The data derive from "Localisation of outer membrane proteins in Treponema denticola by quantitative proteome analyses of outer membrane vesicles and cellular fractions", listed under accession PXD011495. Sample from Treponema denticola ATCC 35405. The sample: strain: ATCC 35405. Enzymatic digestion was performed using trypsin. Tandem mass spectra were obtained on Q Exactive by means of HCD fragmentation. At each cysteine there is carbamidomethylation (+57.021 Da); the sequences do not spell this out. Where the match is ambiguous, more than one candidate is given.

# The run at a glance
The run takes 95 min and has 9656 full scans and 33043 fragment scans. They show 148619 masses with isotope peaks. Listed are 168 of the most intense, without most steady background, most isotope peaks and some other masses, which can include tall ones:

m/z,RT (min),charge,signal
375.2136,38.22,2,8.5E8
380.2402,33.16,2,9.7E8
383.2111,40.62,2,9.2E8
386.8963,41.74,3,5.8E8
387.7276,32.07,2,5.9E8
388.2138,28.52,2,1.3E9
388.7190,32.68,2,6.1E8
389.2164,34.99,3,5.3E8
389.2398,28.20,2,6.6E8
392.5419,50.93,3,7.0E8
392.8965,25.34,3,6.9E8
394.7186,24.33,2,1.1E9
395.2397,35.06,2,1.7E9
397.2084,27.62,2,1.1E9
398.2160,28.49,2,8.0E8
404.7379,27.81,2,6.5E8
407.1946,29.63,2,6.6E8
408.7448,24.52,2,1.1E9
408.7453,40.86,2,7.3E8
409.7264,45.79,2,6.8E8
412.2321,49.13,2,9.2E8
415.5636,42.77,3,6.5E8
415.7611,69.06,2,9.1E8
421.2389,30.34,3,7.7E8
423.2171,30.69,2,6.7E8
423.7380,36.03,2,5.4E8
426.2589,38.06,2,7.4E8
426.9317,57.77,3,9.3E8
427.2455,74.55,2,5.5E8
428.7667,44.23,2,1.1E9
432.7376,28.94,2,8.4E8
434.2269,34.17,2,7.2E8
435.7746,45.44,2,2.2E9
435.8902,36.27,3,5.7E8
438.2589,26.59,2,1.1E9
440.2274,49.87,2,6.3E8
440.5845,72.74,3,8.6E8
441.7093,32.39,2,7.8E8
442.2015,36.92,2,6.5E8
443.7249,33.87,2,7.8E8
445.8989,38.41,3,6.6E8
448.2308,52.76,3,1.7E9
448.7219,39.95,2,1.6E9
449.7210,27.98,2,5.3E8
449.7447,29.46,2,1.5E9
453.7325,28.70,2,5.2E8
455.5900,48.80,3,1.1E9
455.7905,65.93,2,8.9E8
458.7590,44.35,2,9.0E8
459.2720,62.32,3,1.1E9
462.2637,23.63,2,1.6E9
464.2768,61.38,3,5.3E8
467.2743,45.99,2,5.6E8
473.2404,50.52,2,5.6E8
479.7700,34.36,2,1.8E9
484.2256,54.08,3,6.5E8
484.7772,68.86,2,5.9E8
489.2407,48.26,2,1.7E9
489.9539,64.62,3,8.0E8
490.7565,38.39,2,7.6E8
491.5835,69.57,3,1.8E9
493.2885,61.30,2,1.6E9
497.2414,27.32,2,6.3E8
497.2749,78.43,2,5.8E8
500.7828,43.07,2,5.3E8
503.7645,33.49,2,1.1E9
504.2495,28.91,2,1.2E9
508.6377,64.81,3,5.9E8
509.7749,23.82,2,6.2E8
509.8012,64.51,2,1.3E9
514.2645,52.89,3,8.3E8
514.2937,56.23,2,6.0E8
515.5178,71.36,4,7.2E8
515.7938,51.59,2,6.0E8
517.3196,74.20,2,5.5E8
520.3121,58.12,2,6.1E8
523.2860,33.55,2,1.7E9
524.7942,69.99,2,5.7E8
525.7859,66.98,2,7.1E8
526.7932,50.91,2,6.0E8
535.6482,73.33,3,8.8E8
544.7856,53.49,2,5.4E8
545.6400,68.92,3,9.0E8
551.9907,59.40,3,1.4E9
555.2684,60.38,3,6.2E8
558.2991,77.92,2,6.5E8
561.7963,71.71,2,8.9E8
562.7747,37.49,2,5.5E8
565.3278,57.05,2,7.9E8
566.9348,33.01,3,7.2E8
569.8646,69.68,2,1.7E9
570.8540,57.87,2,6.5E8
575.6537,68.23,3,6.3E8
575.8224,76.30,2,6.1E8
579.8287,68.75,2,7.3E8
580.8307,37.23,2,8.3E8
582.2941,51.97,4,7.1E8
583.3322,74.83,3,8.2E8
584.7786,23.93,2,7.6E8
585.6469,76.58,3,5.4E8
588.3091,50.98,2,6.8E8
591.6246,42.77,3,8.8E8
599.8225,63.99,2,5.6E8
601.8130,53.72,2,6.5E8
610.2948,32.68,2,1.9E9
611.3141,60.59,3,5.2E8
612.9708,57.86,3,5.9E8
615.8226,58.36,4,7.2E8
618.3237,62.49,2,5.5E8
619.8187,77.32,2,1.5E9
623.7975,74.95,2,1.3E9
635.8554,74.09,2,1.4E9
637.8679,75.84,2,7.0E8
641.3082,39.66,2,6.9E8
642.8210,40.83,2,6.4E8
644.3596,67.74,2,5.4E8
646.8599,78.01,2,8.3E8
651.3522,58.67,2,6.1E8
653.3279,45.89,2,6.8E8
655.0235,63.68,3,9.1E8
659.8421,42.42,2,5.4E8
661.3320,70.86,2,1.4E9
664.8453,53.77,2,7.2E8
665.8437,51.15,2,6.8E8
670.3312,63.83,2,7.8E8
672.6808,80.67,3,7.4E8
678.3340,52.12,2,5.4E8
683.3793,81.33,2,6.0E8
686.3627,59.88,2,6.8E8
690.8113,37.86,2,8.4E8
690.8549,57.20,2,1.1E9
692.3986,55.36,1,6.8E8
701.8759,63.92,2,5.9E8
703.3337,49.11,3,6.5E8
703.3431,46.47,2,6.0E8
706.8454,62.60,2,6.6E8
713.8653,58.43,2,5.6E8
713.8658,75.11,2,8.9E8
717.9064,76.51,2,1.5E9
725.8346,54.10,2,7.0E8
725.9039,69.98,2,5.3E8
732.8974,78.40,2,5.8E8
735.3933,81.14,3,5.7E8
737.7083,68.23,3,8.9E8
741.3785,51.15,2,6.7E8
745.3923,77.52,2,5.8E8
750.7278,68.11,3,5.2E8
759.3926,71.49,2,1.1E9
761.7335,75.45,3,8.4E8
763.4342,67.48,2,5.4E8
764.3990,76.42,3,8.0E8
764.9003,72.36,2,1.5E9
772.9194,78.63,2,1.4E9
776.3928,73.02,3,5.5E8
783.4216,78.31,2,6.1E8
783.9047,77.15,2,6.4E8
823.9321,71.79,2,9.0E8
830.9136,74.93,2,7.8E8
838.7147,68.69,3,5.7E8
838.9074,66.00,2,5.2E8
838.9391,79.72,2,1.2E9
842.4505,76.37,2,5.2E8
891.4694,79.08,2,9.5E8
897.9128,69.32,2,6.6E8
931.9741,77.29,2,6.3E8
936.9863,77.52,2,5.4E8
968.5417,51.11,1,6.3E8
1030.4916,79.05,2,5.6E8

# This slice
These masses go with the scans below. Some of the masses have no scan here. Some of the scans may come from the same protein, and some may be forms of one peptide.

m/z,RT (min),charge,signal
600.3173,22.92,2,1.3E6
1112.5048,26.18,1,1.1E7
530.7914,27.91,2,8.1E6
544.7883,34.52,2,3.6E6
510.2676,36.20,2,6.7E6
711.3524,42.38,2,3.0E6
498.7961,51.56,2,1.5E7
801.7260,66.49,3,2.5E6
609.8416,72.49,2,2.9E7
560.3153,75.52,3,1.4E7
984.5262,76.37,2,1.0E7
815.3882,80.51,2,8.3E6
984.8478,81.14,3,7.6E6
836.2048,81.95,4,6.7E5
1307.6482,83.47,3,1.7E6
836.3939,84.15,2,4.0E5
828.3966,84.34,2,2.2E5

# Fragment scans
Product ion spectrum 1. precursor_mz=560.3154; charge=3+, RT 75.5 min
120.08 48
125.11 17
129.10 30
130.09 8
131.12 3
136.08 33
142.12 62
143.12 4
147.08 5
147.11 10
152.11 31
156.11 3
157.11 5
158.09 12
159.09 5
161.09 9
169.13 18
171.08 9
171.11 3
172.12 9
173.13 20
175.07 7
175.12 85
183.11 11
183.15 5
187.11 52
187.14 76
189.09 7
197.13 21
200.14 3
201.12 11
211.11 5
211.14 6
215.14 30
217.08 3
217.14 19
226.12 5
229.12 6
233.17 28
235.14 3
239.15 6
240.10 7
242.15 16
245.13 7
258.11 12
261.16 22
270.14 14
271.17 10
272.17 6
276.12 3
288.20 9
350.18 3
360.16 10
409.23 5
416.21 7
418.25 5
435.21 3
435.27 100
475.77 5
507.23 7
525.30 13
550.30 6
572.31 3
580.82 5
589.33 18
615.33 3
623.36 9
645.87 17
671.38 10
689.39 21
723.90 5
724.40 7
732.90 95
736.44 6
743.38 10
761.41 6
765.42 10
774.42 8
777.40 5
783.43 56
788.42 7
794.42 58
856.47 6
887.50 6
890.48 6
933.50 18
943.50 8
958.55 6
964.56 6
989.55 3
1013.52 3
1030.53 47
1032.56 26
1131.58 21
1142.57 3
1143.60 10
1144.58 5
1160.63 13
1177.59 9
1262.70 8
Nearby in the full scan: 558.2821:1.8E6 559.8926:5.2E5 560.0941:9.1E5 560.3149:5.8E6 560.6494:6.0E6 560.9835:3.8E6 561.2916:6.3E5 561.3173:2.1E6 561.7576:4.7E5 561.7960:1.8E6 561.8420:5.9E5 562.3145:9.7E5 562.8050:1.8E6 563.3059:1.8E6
Suggested sequence: LTSSLQVRPFDFIR [secure]
Protein: Flagellar motor switch protein FliG (fliG, F7IVH0)
Marked peaks:
y3	435.27
y12^2	732.90
y1	175.12
a2	187.14
y6	794.42
y13^2	783.43
imm(F)	120.08
b2	215.14
int(FI-CO)	233.17
y8-NH3	1032.56
int(FI)	261.16
b2-H2O	197.13
y11^2	689.39
int(SL-CO)	173.13
y7-NH3	933.50
y9^2	589.33
y10^2	645.87
int(LQ)	242.15
y8^2	525.30
y9-NH3	1160.63
y1-NH3	158.09
int(TSS-H2O)	258.11
int(SL-H2O)	183.11
int(SL)	201.12
y2-NH3	271.17
int(PFD)	360.16
y2	288.20
int(TS-H2O)	171.08
int(TS-CO)	161.09
y13-H2O^2	774.42
y12-H2O^2 M+1	724.40
int(SS)	175.07
int(PFDF)	507.23
int(TS)	189.09
int(SSLQ)	416.21
int(PF)	245.13
b9-H2O	964.56
y4	550.30
y6-NH3	777.40
y12-H2O^2	723.90
y3-NH3	418.25
y9-NH3^2	580.82
y1-H2O	157.11
int(SS-CO)	147.08
y7^2	475.77
int(TSS)	276.12

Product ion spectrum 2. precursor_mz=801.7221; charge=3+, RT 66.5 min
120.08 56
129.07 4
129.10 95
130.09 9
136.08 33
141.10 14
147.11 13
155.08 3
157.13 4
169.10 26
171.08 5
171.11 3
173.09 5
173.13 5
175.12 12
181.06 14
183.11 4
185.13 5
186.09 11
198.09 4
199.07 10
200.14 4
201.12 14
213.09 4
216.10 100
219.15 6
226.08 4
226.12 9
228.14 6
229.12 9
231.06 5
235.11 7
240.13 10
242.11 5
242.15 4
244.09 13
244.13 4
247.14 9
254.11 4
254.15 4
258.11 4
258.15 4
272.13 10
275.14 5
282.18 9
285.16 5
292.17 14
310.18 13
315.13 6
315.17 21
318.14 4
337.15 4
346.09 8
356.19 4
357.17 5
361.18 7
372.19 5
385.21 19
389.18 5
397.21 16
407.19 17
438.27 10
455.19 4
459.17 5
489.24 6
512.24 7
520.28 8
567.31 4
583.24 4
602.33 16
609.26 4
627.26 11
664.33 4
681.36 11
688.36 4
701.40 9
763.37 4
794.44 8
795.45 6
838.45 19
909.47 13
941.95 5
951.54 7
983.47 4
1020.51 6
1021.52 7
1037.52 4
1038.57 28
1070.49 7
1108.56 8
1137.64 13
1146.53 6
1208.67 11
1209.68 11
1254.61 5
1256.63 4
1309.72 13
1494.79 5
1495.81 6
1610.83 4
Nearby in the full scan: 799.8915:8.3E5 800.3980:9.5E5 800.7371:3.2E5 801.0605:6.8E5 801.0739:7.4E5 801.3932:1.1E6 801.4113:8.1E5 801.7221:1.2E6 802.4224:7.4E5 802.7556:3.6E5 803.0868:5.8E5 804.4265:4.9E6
Suggested sequence: unknown

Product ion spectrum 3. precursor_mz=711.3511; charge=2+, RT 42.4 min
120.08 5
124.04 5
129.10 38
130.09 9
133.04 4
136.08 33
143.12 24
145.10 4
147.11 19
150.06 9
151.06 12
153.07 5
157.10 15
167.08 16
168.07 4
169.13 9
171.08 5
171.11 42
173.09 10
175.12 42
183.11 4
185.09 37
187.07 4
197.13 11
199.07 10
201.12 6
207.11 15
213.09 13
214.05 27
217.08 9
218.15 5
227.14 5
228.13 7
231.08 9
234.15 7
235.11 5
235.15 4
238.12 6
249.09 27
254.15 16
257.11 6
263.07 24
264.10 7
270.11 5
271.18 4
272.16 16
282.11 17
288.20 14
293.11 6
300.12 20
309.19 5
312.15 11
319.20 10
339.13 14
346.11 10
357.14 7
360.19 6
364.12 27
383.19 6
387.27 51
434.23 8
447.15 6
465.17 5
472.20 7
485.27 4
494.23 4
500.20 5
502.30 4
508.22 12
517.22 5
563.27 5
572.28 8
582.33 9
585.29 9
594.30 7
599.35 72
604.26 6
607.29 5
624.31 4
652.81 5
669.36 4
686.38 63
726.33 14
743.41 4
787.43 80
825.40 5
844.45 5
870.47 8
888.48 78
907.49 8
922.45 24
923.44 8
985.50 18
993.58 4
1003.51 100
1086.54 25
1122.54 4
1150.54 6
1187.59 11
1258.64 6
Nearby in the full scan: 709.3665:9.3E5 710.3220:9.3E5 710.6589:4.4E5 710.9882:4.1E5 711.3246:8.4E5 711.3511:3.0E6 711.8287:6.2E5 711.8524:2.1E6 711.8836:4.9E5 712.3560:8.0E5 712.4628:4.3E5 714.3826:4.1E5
Suggested sequence: VATM[Oxidation]DTTSPDVLR [secure]
Protein: Flagellar motor switch protein FliG (fliG, F7IVH0)
Marked peaks:
y9	1003.51
y7	787.43
y8	888.48
y5	599.35
y6	686.38
y3	387.27
b2	171.11
y1	175.12
int(SP)	185.09
int(TM[Oxidation]D)	364.12
int(TM[Oxidation])	249.09
y10-CH4SO	1086.54
a2	143.12
int(M[Oxidation]D)	263.07
int(SPD)	300.12
y9-H2O	985.50
int(SPD-H2O)	282.11
b3-H2O	254.15
b3	272.16
int(SP-H2O)	167.08
int(SP-CO)	157.10
y2	288.20
int(PD)	213.09
y11-CH4SO	1187.59
int(PDV)	312.15
int(TM[Oxidation]D-H2O)	346.11
int(AT)	173.09
int(DT-H2O)	199.07
int(TM[Oxidation]-H2O)	231.08
y5-NH3	582.33
int(DT)	217.08
y8-H2O	870.47
y12-CH4SO	1258.64
y10	1150.54
y12-H2O^2	652.81
int(TM[Oxidation]DT)	465.17
y4-NH3	485.27
y6-NH3	669.36
y4	502.30
int(AT-CO)	145.10
y2-NH3	271.18

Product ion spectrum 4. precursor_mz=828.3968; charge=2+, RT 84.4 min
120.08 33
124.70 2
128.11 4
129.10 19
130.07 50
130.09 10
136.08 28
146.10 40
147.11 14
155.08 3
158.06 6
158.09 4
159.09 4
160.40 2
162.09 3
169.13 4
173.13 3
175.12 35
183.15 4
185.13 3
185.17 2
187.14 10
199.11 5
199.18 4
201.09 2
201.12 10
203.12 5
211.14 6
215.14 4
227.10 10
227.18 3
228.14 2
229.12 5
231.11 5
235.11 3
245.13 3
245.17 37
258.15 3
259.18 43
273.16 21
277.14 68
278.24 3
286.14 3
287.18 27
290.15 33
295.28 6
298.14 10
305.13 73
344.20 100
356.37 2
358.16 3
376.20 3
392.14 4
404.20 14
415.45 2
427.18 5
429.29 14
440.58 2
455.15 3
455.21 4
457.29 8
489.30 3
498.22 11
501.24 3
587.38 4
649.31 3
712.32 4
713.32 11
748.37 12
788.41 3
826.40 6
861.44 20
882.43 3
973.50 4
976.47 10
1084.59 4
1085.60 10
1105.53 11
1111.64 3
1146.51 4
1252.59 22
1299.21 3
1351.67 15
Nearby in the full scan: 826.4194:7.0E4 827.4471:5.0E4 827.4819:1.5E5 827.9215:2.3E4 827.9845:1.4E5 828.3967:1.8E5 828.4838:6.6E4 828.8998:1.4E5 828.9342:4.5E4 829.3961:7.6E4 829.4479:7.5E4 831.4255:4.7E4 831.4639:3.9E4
Suggested sequence: [Delta:H(2)C(2)]-MFVFEDIVMLDDR [probable]
Protein: Flagellar motor switch protein FliG (fliG, F7IVH0)
Marked peaks:
b2	305.13
a2	277.14
a1	130.07
y1	175.12
imm(F)	120.08
y2	290.15
y10	1252.59
y7	861.44
y11	1351.67
b3	404.20
y6	748.37
y9	1105.53
int(DI-CO)	201.12
y8	976.47
int(IVML)	457.29
b1	158.06
int(VM)	231.11
int(VM-CO)	203.12
int(DI)	229.12
int(FED)	392.14
y1-NH3	158.09
y5	649.31
y4-NH3	501.24
a3	376.20
int(EDI)	358.16

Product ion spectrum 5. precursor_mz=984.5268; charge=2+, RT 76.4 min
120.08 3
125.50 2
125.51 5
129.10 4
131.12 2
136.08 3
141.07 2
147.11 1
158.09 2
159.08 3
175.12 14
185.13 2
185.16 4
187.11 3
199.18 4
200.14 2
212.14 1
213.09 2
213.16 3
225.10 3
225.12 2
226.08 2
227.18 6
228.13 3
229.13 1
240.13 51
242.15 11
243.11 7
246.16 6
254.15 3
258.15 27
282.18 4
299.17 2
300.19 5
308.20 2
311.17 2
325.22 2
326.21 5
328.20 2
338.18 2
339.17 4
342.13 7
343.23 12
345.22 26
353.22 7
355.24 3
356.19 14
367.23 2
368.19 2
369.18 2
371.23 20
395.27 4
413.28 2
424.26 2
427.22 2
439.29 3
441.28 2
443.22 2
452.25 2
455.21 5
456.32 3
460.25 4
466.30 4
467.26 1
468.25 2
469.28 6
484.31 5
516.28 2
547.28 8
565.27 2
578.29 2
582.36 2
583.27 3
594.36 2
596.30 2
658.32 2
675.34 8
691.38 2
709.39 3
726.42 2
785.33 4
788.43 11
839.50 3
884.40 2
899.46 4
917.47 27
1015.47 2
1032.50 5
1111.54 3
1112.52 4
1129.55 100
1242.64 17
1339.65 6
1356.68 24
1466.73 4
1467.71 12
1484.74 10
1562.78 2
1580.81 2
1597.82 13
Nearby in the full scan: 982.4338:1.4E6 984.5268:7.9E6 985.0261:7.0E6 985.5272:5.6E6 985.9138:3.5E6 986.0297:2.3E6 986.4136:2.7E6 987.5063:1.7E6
Suggested sequence: ASVILQNLPDEIQSDVAR [secure]
Protein: Flagellar motor switch protein FliG (fliG, F7IVH0)
Marked peaks:
y10	1129.55
b3-H2O	240.13
b3	258.15
y8	917.47
y3	345.22
y12	1356.68
b4	371.23
y11	1242.64
y1	175.12
int(LQN)	356.19
y14	1597.82
y13-NH3	1467.71
a4	343.23
y7	788.43
int(LQ)	242.15
y13	1484.74
y6	675.34
y5	547.28
int(QN)	243.11
b4-H2O	353.22
int(PDE)	342.13
int(IL)	227.18
y12-NH3	1339.65
int(ILQN)	469.28
y2	246.16
y9	1032.50
int(SVI)	300.19
int(LPDE)	455.21
b5	484.31
int(IL-CO)	199.18
y13-H2O	1466.73
int(SVI-H2O)	282.18
b5-H2O	466.30
y4	460.25
int(VI-CO)	185.16
y8-H2O	899.46
y10-NH3	1112.52
int(NL)	228.13
int(VI)	213.16
a5	456.32
int(SV)	187.11
int(ILQ)	355.24
y10-H2O	1111.54
b2	159.08
b7-NH3	709.39
b8	839.50
int(PDEIQ)	583.27
int(PD)	213.09
int(NL-CO)	200.14
b7	726.42
int(SVIL)	413.28
y9-NH3	1015.47
y3-NH3	328.20
y6-NH3	658.32
y4-NH3	443.22
y1-NH3	158.09
b2-H2O	141.07
b6-H2O	594.36
y2-NH3	229.13

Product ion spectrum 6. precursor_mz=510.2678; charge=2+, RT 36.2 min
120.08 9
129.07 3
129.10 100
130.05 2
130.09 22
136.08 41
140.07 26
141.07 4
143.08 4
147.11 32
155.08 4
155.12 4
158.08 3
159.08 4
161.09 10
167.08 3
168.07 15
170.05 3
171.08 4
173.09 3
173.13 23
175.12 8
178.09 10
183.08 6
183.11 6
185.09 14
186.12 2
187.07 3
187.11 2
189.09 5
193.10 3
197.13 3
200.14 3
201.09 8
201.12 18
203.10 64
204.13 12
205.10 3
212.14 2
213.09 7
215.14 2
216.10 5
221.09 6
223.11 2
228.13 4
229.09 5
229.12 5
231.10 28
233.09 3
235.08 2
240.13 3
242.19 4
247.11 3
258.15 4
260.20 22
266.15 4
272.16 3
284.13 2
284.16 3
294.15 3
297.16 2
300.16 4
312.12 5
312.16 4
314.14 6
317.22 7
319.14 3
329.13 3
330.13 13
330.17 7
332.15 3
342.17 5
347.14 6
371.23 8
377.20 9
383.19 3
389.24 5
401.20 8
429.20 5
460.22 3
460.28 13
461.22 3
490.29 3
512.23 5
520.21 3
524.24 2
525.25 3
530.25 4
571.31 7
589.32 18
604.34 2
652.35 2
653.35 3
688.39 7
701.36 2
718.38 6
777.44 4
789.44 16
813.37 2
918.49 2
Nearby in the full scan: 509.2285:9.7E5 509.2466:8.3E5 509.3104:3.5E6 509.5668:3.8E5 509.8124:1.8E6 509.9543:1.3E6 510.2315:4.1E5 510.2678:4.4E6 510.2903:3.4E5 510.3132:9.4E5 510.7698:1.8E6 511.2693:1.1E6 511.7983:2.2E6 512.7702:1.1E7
Suggested sequence: TETVEAELK [secure]
Protein: Flagellar motor switch protein FliG (fliG, F7IVH0)
Marked peaks:
y1-H2O	129.10
a2	203.10
y1	147.11
b2	231.10
y1-NH3	130.09
y2	260.20
y5	589.32
y7	789.44
int(EAE)	330.13
y4	460.28
int(TVEA)	401.20
y3-H2O	371.23
y6	688.39
y5-H2O	571.31
b2-H2O	213.09
int(ETV)	330.17
b3-H2O	314.14
int(VEAE)	429.20
y3	389.24
int(EAE-H2O)	312.12
y2-H2O	242.19
int(ETV-H2O)	312.16
int(VEA)	300.16
b3	332.15

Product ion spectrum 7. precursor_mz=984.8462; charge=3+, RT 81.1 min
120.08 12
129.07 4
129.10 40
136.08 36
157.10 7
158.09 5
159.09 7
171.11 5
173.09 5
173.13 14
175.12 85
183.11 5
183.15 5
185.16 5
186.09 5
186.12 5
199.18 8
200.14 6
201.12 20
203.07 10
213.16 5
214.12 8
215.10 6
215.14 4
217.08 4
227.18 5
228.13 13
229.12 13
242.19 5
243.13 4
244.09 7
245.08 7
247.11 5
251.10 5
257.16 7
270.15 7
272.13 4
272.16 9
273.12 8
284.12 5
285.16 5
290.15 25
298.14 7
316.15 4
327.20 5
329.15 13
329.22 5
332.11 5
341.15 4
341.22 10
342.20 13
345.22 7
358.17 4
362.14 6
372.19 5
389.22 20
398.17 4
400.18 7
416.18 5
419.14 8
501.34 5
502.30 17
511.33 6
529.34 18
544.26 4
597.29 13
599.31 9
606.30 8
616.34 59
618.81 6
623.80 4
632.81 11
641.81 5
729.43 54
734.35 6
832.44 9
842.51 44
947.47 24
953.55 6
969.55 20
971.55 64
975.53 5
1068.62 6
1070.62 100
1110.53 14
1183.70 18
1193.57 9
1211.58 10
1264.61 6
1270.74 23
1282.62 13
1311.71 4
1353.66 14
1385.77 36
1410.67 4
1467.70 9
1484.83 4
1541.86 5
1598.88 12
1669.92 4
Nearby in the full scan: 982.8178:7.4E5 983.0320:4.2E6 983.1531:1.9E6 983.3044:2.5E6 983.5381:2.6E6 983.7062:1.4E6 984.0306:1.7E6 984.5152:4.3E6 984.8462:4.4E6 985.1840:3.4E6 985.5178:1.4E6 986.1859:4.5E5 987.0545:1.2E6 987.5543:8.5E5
Suggested sequence: KLSTVSSEDYTAAGGVDSIVEILNLVDR as its M+1 isotope [secure]
Protein: Flagellar motor switch protein FliG (fliG, F7IVH0)
Marked peaks:
y9	1070.62
y1	175.12
y8	971.55
y5	616.34
y6	729.43
y7	842.51
int(GV-CO)	129.10
y12	1385.77
imm(Y)	136.08
y2	290.15
b9	947.47
y11	1270.74
y3	389.22
int(LS)	201.12
b5	529.34
y10	1183.70
y4	502.30
b13	1353.66
b10	1110.53
int(LS-CO)	173.13
int(VE)	229.12
b11-H2O^2	597.29
int(IVE)	342.20
int(GGVD)	329.15
b12	1282.62
int(LN)	228.13
y15	1598.88
b12-H2O^2	632.81
int(ILN)	341.22
b11	1211.58
int(DS)	203.07
y5-NH3	599.31
b11-H2O	1193.57
b15	1467.70
b8	832.44
int(SSED)	419.14
int(GGV)	214.12
y2-NH3	273.12
int(IL-CO)	199.18
b11^2	606.30
int(DSI-H2O)	298.14
int(ED)	245.08
int(GV)	157.10
b5-H2O	511.33
b15^2	734.35
int(LN-CO)	200.14
b12-H2O	1264.61
y8-H2O	953.55
int(VD)	215.10
int(SED)	332.11
y3-NH3	372.19
y14	1541.86
int(AGG)	186.09
int(IL)	227.18
y1-NH3	158.09
int(IV-CO)	185.16
int(AGGV)	285.16
b12^2	641.81
b3	329.22
int(TA)	173.09
int(LS-H2O)	183.11
a5	501.34
int(IV)	213.16
int(NLV)	327.20
b2	242.19
int(EI-CO)	215.14
int(GVD)	272.13
y13	1484.83
int(DSI)	316.15
b14	1410.67
y16	1669.92
int(AG)	129.07
int(EI)	243.13
int(SE)	217.08

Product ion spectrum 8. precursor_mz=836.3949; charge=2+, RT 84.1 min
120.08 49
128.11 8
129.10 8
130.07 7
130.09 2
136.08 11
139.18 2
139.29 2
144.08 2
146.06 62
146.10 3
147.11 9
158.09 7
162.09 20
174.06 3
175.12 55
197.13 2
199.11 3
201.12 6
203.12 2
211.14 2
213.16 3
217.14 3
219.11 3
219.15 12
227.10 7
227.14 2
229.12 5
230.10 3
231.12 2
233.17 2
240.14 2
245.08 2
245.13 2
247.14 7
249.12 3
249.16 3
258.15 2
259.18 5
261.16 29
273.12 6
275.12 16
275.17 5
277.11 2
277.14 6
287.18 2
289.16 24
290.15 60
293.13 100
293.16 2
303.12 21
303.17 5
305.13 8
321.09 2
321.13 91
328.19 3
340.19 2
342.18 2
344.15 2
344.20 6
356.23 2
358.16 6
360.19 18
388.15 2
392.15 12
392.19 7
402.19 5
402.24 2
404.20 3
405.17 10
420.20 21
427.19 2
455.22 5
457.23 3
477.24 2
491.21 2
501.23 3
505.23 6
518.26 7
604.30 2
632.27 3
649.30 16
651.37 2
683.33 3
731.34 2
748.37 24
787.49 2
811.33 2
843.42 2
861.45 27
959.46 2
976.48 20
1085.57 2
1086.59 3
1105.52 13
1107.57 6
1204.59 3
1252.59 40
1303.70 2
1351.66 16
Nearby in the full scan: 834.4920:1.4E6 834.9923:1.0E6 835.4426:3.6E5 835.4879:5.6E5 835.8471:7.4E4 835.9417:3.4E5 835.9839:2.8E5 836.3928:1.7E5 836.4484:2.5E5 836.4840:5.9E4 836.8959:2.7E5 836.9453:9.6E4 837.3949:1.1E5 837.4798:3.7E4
Compared with scan 4, the neutral mass is about 16.00 Da heavier. Recurring here: scan 4's y2, y5, y6, y7, y8, y9, y10 and y11. Shifted by that mass: scan 4's b1 to 174.06, b2 to 321.13, b3 to 420.20.
Suggested sequence: [Delta:H(2)C(2)]-M[Oxidation]FVFEDIVMLDDR [probable]
Protein: Flagellar motor switch protein FliG (fliG, F7IVH0)
Marked peaks:
a2	293.13
b2	321.13
a1	146.06
y2	290.15
y1	175.12
imm(F)	120.08
y10	1252.59
y7	861.45
y6	748.37
b3	420.20
b2-H2O	303.12
y8	976.48
y11	1351.66
y5	649.30
y9	1105.52
int(FV-CO)	219.15
int(FED)	392.15
y3	405.17
int(FV)	247.14
y4	518.26
y1-NH3	158.09
int(IVM)	344.20
int(EDI)	358.16
y2-NH3	273.12
int(DI-CO)	201.12
int(FEDI)	505.23
b3-H2O	402.19
int(DI)	229.12
int(EDIV)	457.23
int(DIV)	328.19
int(IV)	213.16
y4-NH3	501.23
y5-NH3	632.27
b1	174.06
int(ML-CO)	217.14
int(VFED)	491.21
int(ED)	245.08
y6-NH3	731.34
int(VM)	231.12
int(VM-CO)	203.12
y3-NH3	388.15
b6	811.33
int(ML)	245.13

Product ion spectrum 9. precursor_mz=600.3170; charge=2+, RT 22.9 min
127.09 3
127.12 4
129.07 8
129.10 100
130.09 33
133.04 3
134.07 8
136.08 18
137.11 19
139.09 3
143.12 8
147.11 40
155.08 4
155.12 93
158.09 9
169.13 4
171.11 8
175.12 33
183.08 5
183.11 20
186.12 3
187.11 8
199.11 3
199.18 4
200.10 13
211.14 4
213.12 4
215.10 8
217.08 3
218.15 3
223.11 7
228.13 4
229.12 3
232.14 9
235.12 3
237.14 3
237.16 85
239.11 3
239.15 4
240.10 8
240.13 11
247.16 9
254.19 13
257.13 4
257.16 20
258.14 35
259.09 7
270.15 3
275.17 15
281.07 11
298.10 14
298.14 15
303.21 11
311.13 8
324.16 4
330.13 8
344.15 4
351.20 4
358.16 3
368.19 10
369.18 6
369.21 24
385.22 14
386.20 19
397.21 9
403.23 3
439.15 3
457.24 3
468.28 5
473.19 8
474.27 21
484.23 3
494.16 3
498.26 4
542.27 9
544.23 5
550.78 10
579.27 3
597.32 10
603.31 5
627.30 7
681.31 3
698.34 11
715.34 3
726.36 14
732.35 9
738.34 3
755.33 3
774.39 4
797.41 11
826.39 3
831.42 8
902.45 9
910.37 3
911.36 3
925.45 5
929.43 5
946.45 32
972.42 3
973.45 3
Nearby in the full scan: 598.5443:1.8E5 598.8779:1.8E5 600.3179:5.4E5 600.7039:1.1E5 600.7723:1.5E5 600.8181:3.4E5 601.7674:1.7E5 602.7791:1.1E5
Suggested sequence: [Delta:H(2)C(2)]-VKDVEEAQQK [probable]
Protein: Flagellar motor switch protein FliG (fliG, F7IVH0)
Marked peaks:
y1-H2O	129.10
b2-NH3	237.16
y1	147.11
y2-NH3	258.14
y1-NH3	130.09
y8	946.45
b3	369.21
y4	474.27
y2-H2O	257.16
y3-NH3	386.20
y2	275.17
b6	726.36
y3-H2O	385.22
b2	254.19
b7	797.41
b5	597.32
y6	732.35
int(EEA)	330.13
int(DVEE)	473.19
y7	831.42
b4	468.28
y8-NH3	929.43
y5	603.31
int(DVE)	344.15
b3-H2O	351.20
y4-NH3	457.24
y3	403.23
y6-NH3^2	358.16

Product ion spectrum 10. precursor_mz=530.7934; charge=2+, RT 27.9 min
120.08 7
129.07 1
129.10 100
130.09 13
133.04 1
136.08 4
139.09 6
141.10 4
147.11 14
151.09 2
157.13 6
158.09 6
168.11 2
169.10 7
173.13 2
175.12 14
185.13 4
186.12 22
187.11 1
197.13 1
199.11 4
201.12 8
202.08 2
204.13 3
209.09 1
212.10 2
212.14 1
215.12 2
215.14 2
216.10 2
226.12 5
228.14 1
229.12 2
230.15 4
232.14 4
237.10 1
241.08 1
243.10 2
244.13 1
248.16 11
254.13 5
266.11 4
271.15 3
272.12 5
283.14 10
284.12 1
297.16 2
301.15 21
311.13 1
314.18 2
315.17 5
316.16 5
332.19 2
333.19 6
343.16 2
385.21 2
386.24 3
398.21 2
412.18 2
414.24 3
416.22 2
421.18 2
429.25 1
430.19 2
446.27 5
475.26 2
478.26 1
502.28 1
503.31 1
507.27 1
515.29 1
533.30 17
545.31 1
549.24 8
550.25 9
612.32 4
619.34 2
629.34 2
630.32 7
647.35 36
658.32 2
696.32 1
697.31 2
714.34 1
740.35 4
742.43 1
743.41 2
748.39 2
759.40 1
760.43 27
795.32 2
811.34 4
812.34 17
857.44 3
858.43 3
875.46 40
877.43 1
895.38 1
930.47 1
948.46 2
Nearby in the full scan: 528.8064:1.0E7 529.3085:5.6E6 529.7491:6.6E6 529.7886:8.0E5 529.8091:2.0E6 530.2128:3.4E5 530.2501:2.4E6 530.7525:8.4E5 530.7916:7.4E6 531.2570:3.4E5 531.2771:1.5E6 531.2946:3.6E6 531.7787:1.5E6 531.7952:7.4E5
Suggested sequence: GKDINSLTGR [secure]
Protein: Flagellar motor switch protein FliG (fliG, F7IVH0)
Marked peaks:
y8	875.46
y6	647.35
y7	760.43
b2	186.12
b3	301.15
y5	533.30
y1	175.12
b3-H2O	283.14
int(SL)	201.12
b2-NH3	169.10
y6-NH3	630.32
y3	333.19
y1-NH3	158.09
y3-NH3	316.16
int(INS)	315.17
y4	446.27
y2	232.14
b4	414.24
a4	386.24
y8-NH3	858.43
y8-H2O	857.44
int(NS)	202.08
int(DINS)	430.19
y2-NH3	215.12
int(DI)	229.12
y7-NH3	743.41
b2-H2O	168.11
int(NSLT)	416.22
int(DIN)	343.16
int(INS-H2O)	297.16
int(SL-CO)	173.13
y9^2	502.28
int(KD)	244.13
y4-NH3	429.25
y5-H2O	515.29
b3-NH3	284.12
y7-H2O	742.43
int(IN)	228.14

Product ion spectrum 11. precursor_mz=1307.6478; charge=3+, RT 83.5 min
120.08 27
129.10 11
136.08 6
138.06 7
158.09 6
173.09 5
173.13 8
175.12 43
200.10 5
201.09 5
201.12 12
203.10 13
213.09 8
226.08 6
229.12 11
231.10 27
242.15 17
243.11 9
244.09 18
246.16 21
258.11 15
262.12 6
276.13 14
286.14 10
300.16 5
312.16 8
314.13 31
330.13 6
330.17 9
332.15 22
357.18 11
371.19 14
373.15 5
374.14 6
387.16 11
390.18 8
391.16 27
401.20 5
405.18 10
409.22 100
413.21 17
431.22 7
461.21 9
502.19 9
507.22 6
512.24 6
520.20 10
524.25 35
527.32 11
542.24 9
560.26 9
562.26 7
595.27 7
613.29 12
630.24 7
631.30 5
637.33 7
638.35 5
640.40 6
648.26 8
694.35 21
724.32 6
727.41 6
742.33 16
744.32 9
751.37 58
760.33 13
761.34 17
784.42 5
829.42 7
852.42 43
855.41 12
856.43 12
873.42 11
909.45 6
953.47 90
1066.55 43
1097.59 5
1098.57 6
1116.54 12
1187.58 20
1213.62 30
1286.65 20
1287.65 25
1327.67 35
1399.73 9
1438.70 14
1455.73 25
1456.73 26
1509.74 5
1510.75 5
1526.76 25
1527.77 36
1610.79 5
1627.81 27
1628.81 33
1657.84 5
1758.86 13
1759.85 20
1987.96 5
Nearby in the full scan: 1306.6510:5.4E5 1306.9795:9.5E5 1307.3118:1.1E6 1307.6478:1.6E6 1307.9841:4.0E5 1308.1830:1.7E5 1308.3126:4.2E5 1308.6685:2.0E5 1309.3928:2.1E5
Suggested sequence: TETVEAELKDAVLQEFQDLMTAQNFITTGGIDYAR as its M+3 isotope [probable]
Protein: Flagellar motor switch protein FliG (fliG, F7IVH0)
Marked peaks:
y3	409.22
y9	953.47
y7	751.37
y10	1066.55
y8	852.42
y1	175.12
y14 M+1	1527.77
y12	1327.67
y4	524.25
y15 M+1	1628.81
b3-H2O	314.13
y11	1213.62
imm(F)	120.08
b2	231.10
y15	1627.81
int(FQD)	391.16
y13 M+1	1456.73
y13	1455.73
b12 M+1	1287.65
y14	1526.76
b3	332.15
y6	694.35
y2	246.16
b12	1286.65
b11	1187.58
y16 M+1	1759.85
int(QD)	244.09
b7 M+1	761.34
b4-H2O	413.21
int(LQ)	242.15
b7-H2O	742.33
int(QE)	258.11
y13-NH3	1438.70
int(FQ)	276.13
int(LQE)	371.19
y16	1758.86
b7	760.33
a2	203.10
int(TV)	201.12
b10	1116.54
b6-H2O	613.29
b8-H2O	855.41
int(QEF-H2O)	387.16
int(VE)	229.12
int(QDL)	357.18
b8	873.42
int(QEF)	405.18
int(DAV)	286.14
int(EFQD)	520.20
b5-H2O	542.24
b5	560.26
b13	1399.73
int(QN)	243.11
int(AQNF)	461.21
int(ETV)	330.17
b2-H2O	213.09
int(TV-CO)	173.13
int(QNF)	390.18
int(ETV-H2O)	312.16
y5	637.33
b4	431.22
int(NF)	262.12
int(EAE)	330.13
imm(Y)	136.08
y4-NH3	507.22
y1-NH3	158.09
int(AQ)	200.10
y14-NH3 M+1	1510.75
y15-NH3	1610.79
y14-NH3	1509.74
int(TA)	173.09
int(VEA)	300.16
int(TVEA)	401.20
int(EA)	201.09

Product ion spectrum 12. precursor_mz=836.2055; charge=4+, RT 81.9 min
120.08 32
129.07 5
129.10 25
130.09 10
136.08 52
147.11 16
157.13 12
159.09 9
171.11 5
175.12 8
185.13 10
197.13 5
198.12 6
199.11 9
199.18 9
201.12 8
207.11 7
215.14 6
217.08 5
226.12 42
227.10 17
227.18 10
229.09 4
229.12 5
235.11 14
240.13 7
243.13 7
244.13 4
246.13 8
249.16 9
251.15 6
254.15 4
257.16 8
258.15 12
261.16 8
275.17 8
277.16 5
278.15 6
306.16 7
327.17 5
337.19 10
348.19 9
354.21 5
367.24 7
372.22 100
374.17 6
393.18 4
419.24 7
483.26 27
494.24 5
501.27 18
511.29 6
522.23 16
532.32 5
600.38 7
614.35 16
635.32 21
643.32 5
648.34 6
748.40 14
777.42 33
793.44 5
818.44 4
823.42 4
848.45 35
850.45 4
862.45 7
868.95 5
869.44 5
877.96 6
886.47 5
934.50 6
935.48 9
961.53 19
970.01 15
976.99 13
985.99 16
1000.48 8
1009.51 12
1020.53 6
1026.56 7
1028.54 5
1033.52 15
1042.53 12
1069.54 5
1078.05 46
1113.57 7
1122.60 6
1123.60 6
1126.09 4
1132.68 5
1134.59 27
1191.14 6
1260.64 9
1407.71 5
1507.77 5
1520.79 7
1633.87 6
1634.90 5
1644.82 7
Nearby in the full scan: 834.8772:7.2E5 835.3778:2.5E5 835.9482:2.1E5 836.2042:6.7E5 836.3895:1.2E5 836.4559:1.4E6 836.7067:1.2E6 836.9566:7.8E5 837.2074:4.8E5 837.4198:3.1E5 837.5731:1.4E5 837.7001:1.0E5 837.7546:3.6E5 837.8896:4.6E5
Suggested sequence: TDPAHLLNFIQQEHPQTIALILAYLEPQK [secure]
Protein: Flagellar motor switch protein FliG (fliG, F7IVH0)
Marked peaks:
y3	372.22
imm(Y)	136.08
b19^2	1078.05
int(PQ)	226.12
y7	848.45
y6	777.42
imm(F)	120.08
b20^2	1134.59
y4-H2O	483.26
y1-H2O	129.10
b6	635.32
y8	961.53
y4	501.27
int(EP)	227.10
b17^2	985.99
y1	147.11
y5	614.35
b5	522.23
b18-H2O^2	1033.52
b7	748.40
int(AY)	235.11
b17-H2O^2	976.99
b9	1009.51
y2-NH3	258.15
b18^2	1042.53
int(IA-CO)	157.13
int(LL)	227.18
y1-NH3	130.09
int(IA)	185.13
int(LL-CO)	199.18
int(EP-CO)	199.11
int(YL-CO)	249.16
int(LAY)	348.19
b16^2	935.48
int(FI)	261.16
y2-H2O	257.16
y2	275.17
b14	1644.82
int(AY-CO)	207.11
b8	862.45
int(PAH)	306.16
int(PAHL)	419.24
int(TI)	215.14
int(HL)	251.15
int(PQTIA)	511.29
b21^2	1191.14
b10 M+1	1123.60
int(PQ-CO)	198.12
b10	1122.60
int(YL)	277.16
b2	217.08
int(PQT)	327.17
b19-NH3^2	1069.54
int(TI-H2O)	197.13
y3-H2O	354.21
a5	494.24
int(PAHLL)	532.32
b13	1507.77
b20-NH3^2	1126.09

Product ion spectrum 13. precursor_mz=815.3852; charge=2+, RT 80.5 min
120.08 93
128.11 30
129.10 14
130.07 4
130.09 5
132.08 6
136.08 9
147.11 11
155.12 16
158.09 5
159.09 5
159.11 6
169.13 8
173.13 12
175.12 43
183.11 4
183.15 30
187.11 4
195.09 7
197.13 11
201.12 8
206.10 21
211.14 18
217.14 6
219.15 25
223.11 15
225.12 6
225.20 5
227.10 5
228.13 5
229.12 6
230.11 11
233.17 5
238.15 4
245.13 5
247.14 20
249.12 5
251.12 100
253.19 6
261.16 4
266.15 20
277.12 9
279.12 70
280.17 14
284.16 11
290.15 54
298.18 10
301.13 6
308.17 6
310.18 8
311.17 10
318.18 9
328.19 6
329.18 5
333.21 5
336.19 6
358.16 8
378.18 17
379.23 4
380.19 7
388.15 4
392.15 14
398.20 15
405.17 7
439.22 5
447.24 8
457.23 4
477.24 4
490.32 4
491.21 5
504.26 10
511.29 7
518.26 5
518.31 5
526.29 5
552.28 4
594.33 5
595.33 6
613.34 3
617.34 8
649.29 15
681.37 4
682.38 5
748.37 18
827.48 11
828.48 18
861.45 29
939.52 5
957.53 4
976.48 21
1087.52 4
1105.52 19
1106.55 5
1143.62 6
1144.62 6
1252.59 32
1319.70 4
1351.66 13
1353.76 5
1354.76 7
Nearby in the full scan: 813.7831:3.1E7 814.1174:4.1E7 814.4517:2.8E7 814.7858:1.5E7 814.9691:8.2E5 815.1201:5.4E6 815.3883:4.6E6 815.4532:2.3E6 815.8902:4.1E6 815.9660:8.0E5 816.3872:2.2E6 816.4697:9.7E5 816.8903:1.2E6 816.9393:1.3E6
Compared with scan 4, this peptide measures about 26.02 Da lighter. The peaks in common include that scan's y2, y5, y6, y7, y8, y9, y10 and y11. Shifted by that mass: that scan's b2 to 279.12, b3 to 378.18.
Suggested sequence: MFVFEDIVMLDDR [secure]
Protein: Flagellar motor switch protein FliG (fliG, F7IVH0)
Marked peaks:
a2	251.12
imm(F)	120.08
b2	279.12
y2	290.15
y1	175.12
y10	1252.59
y7	861.45
int(FV-CO)	219.15
y8	976.48
int(FV)	247.14
y9	1105.52
y6	748.37
b3	378.18
y5	649.29
int(FED)	392.15
y11	1351.66
int(FE)	277.12
int(DI-CO)	201.12
y3	405.17
int(DI)	229.12
int(DIV)	328.19
y4	518.26
int(VFED)	491.21
int(FE-CO)	249.12
y1-NH3	158.09
y3-NH3	388.15
y9-H2O	1087.52

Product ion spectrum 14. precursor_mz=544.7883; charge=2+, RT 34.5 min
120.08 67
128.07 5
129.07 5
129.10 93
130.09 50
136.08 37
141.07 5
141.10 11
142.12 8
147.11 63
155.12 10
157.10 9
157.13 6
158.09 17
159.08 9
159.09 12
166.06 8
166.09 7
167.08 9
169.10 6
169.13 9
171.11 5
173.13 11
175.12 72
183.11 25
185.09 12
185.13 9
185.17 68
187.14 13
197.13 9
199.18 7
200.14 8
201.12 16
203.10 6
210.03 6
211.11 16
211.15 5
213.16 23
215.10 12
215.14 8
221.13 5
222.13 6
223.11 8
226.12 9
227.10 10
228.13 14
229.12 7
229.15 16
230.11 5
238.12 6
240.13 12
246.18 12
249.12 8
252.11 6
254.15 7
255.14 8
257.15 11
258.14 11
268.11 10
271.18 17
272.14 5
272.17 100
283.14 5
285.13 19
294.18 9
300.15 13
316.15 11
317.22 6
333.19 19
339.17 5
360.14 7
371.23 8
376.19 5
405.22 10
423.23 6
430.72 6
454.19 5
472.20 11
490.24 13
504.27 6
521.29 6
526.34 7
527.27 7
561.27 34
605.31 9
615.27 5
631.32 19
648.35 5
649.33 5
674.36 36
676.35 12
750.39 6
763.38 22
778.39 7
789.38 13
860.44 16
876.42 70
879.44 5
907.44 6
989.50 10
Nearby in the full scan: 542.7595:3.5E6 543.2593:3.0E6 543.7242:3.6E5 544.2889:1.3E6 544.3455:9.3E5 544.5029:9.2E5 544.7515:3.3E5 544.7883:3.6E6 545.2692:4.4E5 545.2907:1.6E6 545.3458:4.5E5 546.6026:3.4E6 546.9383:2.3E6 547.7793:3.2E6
Suggested sequence: VLSDIANSNR [secure]
Protein: Cobalamin biosynthesis protein CobN, putative (TDE_0749, Q73PP8)
Marked peaks:
y1	175.12
y8	876.42
a2	185.17
y6	674.36
y5	561.27
b2	213.16
y1-NH3	158.09
y4	490.24
int(DIA)	300.15
y7	789.38
int(LSD)	316.15
y9	989.50
y3	376.19

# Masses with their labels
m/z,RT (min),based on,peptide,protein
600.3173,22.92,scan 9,[Delta:H(2)C(2)]-VKDVEEAQQK,fliG
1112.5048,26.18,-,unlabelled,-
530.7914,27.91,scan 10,GKDINSLTGR,fliG
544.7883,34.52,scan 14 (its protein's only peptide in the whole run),VLSDIANSNR,"Cobalamin biosynthesis protein CobN, putative (Q73PP8) (rests on one peptide)"
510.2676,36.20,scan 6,TETVEAELK,fliG
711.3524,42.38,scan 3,VATM[Oxidation]DTTSPDVLR,fliG
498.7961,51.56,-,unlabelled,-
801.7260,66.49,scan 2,unlabelled,-
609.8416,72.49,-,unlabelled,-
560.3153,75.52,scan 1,LTSSLQVRPFDFIR,fliG
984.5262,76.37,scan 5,ASVILQNLPDEIQSDVAR,fliG
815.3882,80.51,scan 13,MFVFEDIVMLDDR,fliG
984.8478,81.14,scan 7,KLSTVSSEDYTAAGGVDSIVEILNLVDR as its M+1 isotope,fliG
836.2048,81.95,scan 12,TDPAHLLNFIQQEHPQTIALILAYLEPQK,fliG
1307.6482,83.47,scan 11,TETVEAELKDAVLQEFQDLMTAQNFITTGGIDYAR as its M+3 isotope,fliG
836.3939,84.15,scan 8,[Delta:H(2)C(2)]-M[Oxidation]FVFEDIVMLDDR,fliG
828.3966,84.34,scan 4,[Delta:H(2)C(2)]-MFVFEDIVMLDDR,fliG

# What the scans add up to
- Scans 1, 3, 4, 5, 6, 7, 8, 9, 10, 11, 12 and 13: 10 peptides of Flagellar motor switch protein FliG (fliG, F7IVH0). These scans cover residues 15-24, 61-95, 114-127, 129-175, 177-189, 198-225, 250-262 and 315-324 of its 349 residues.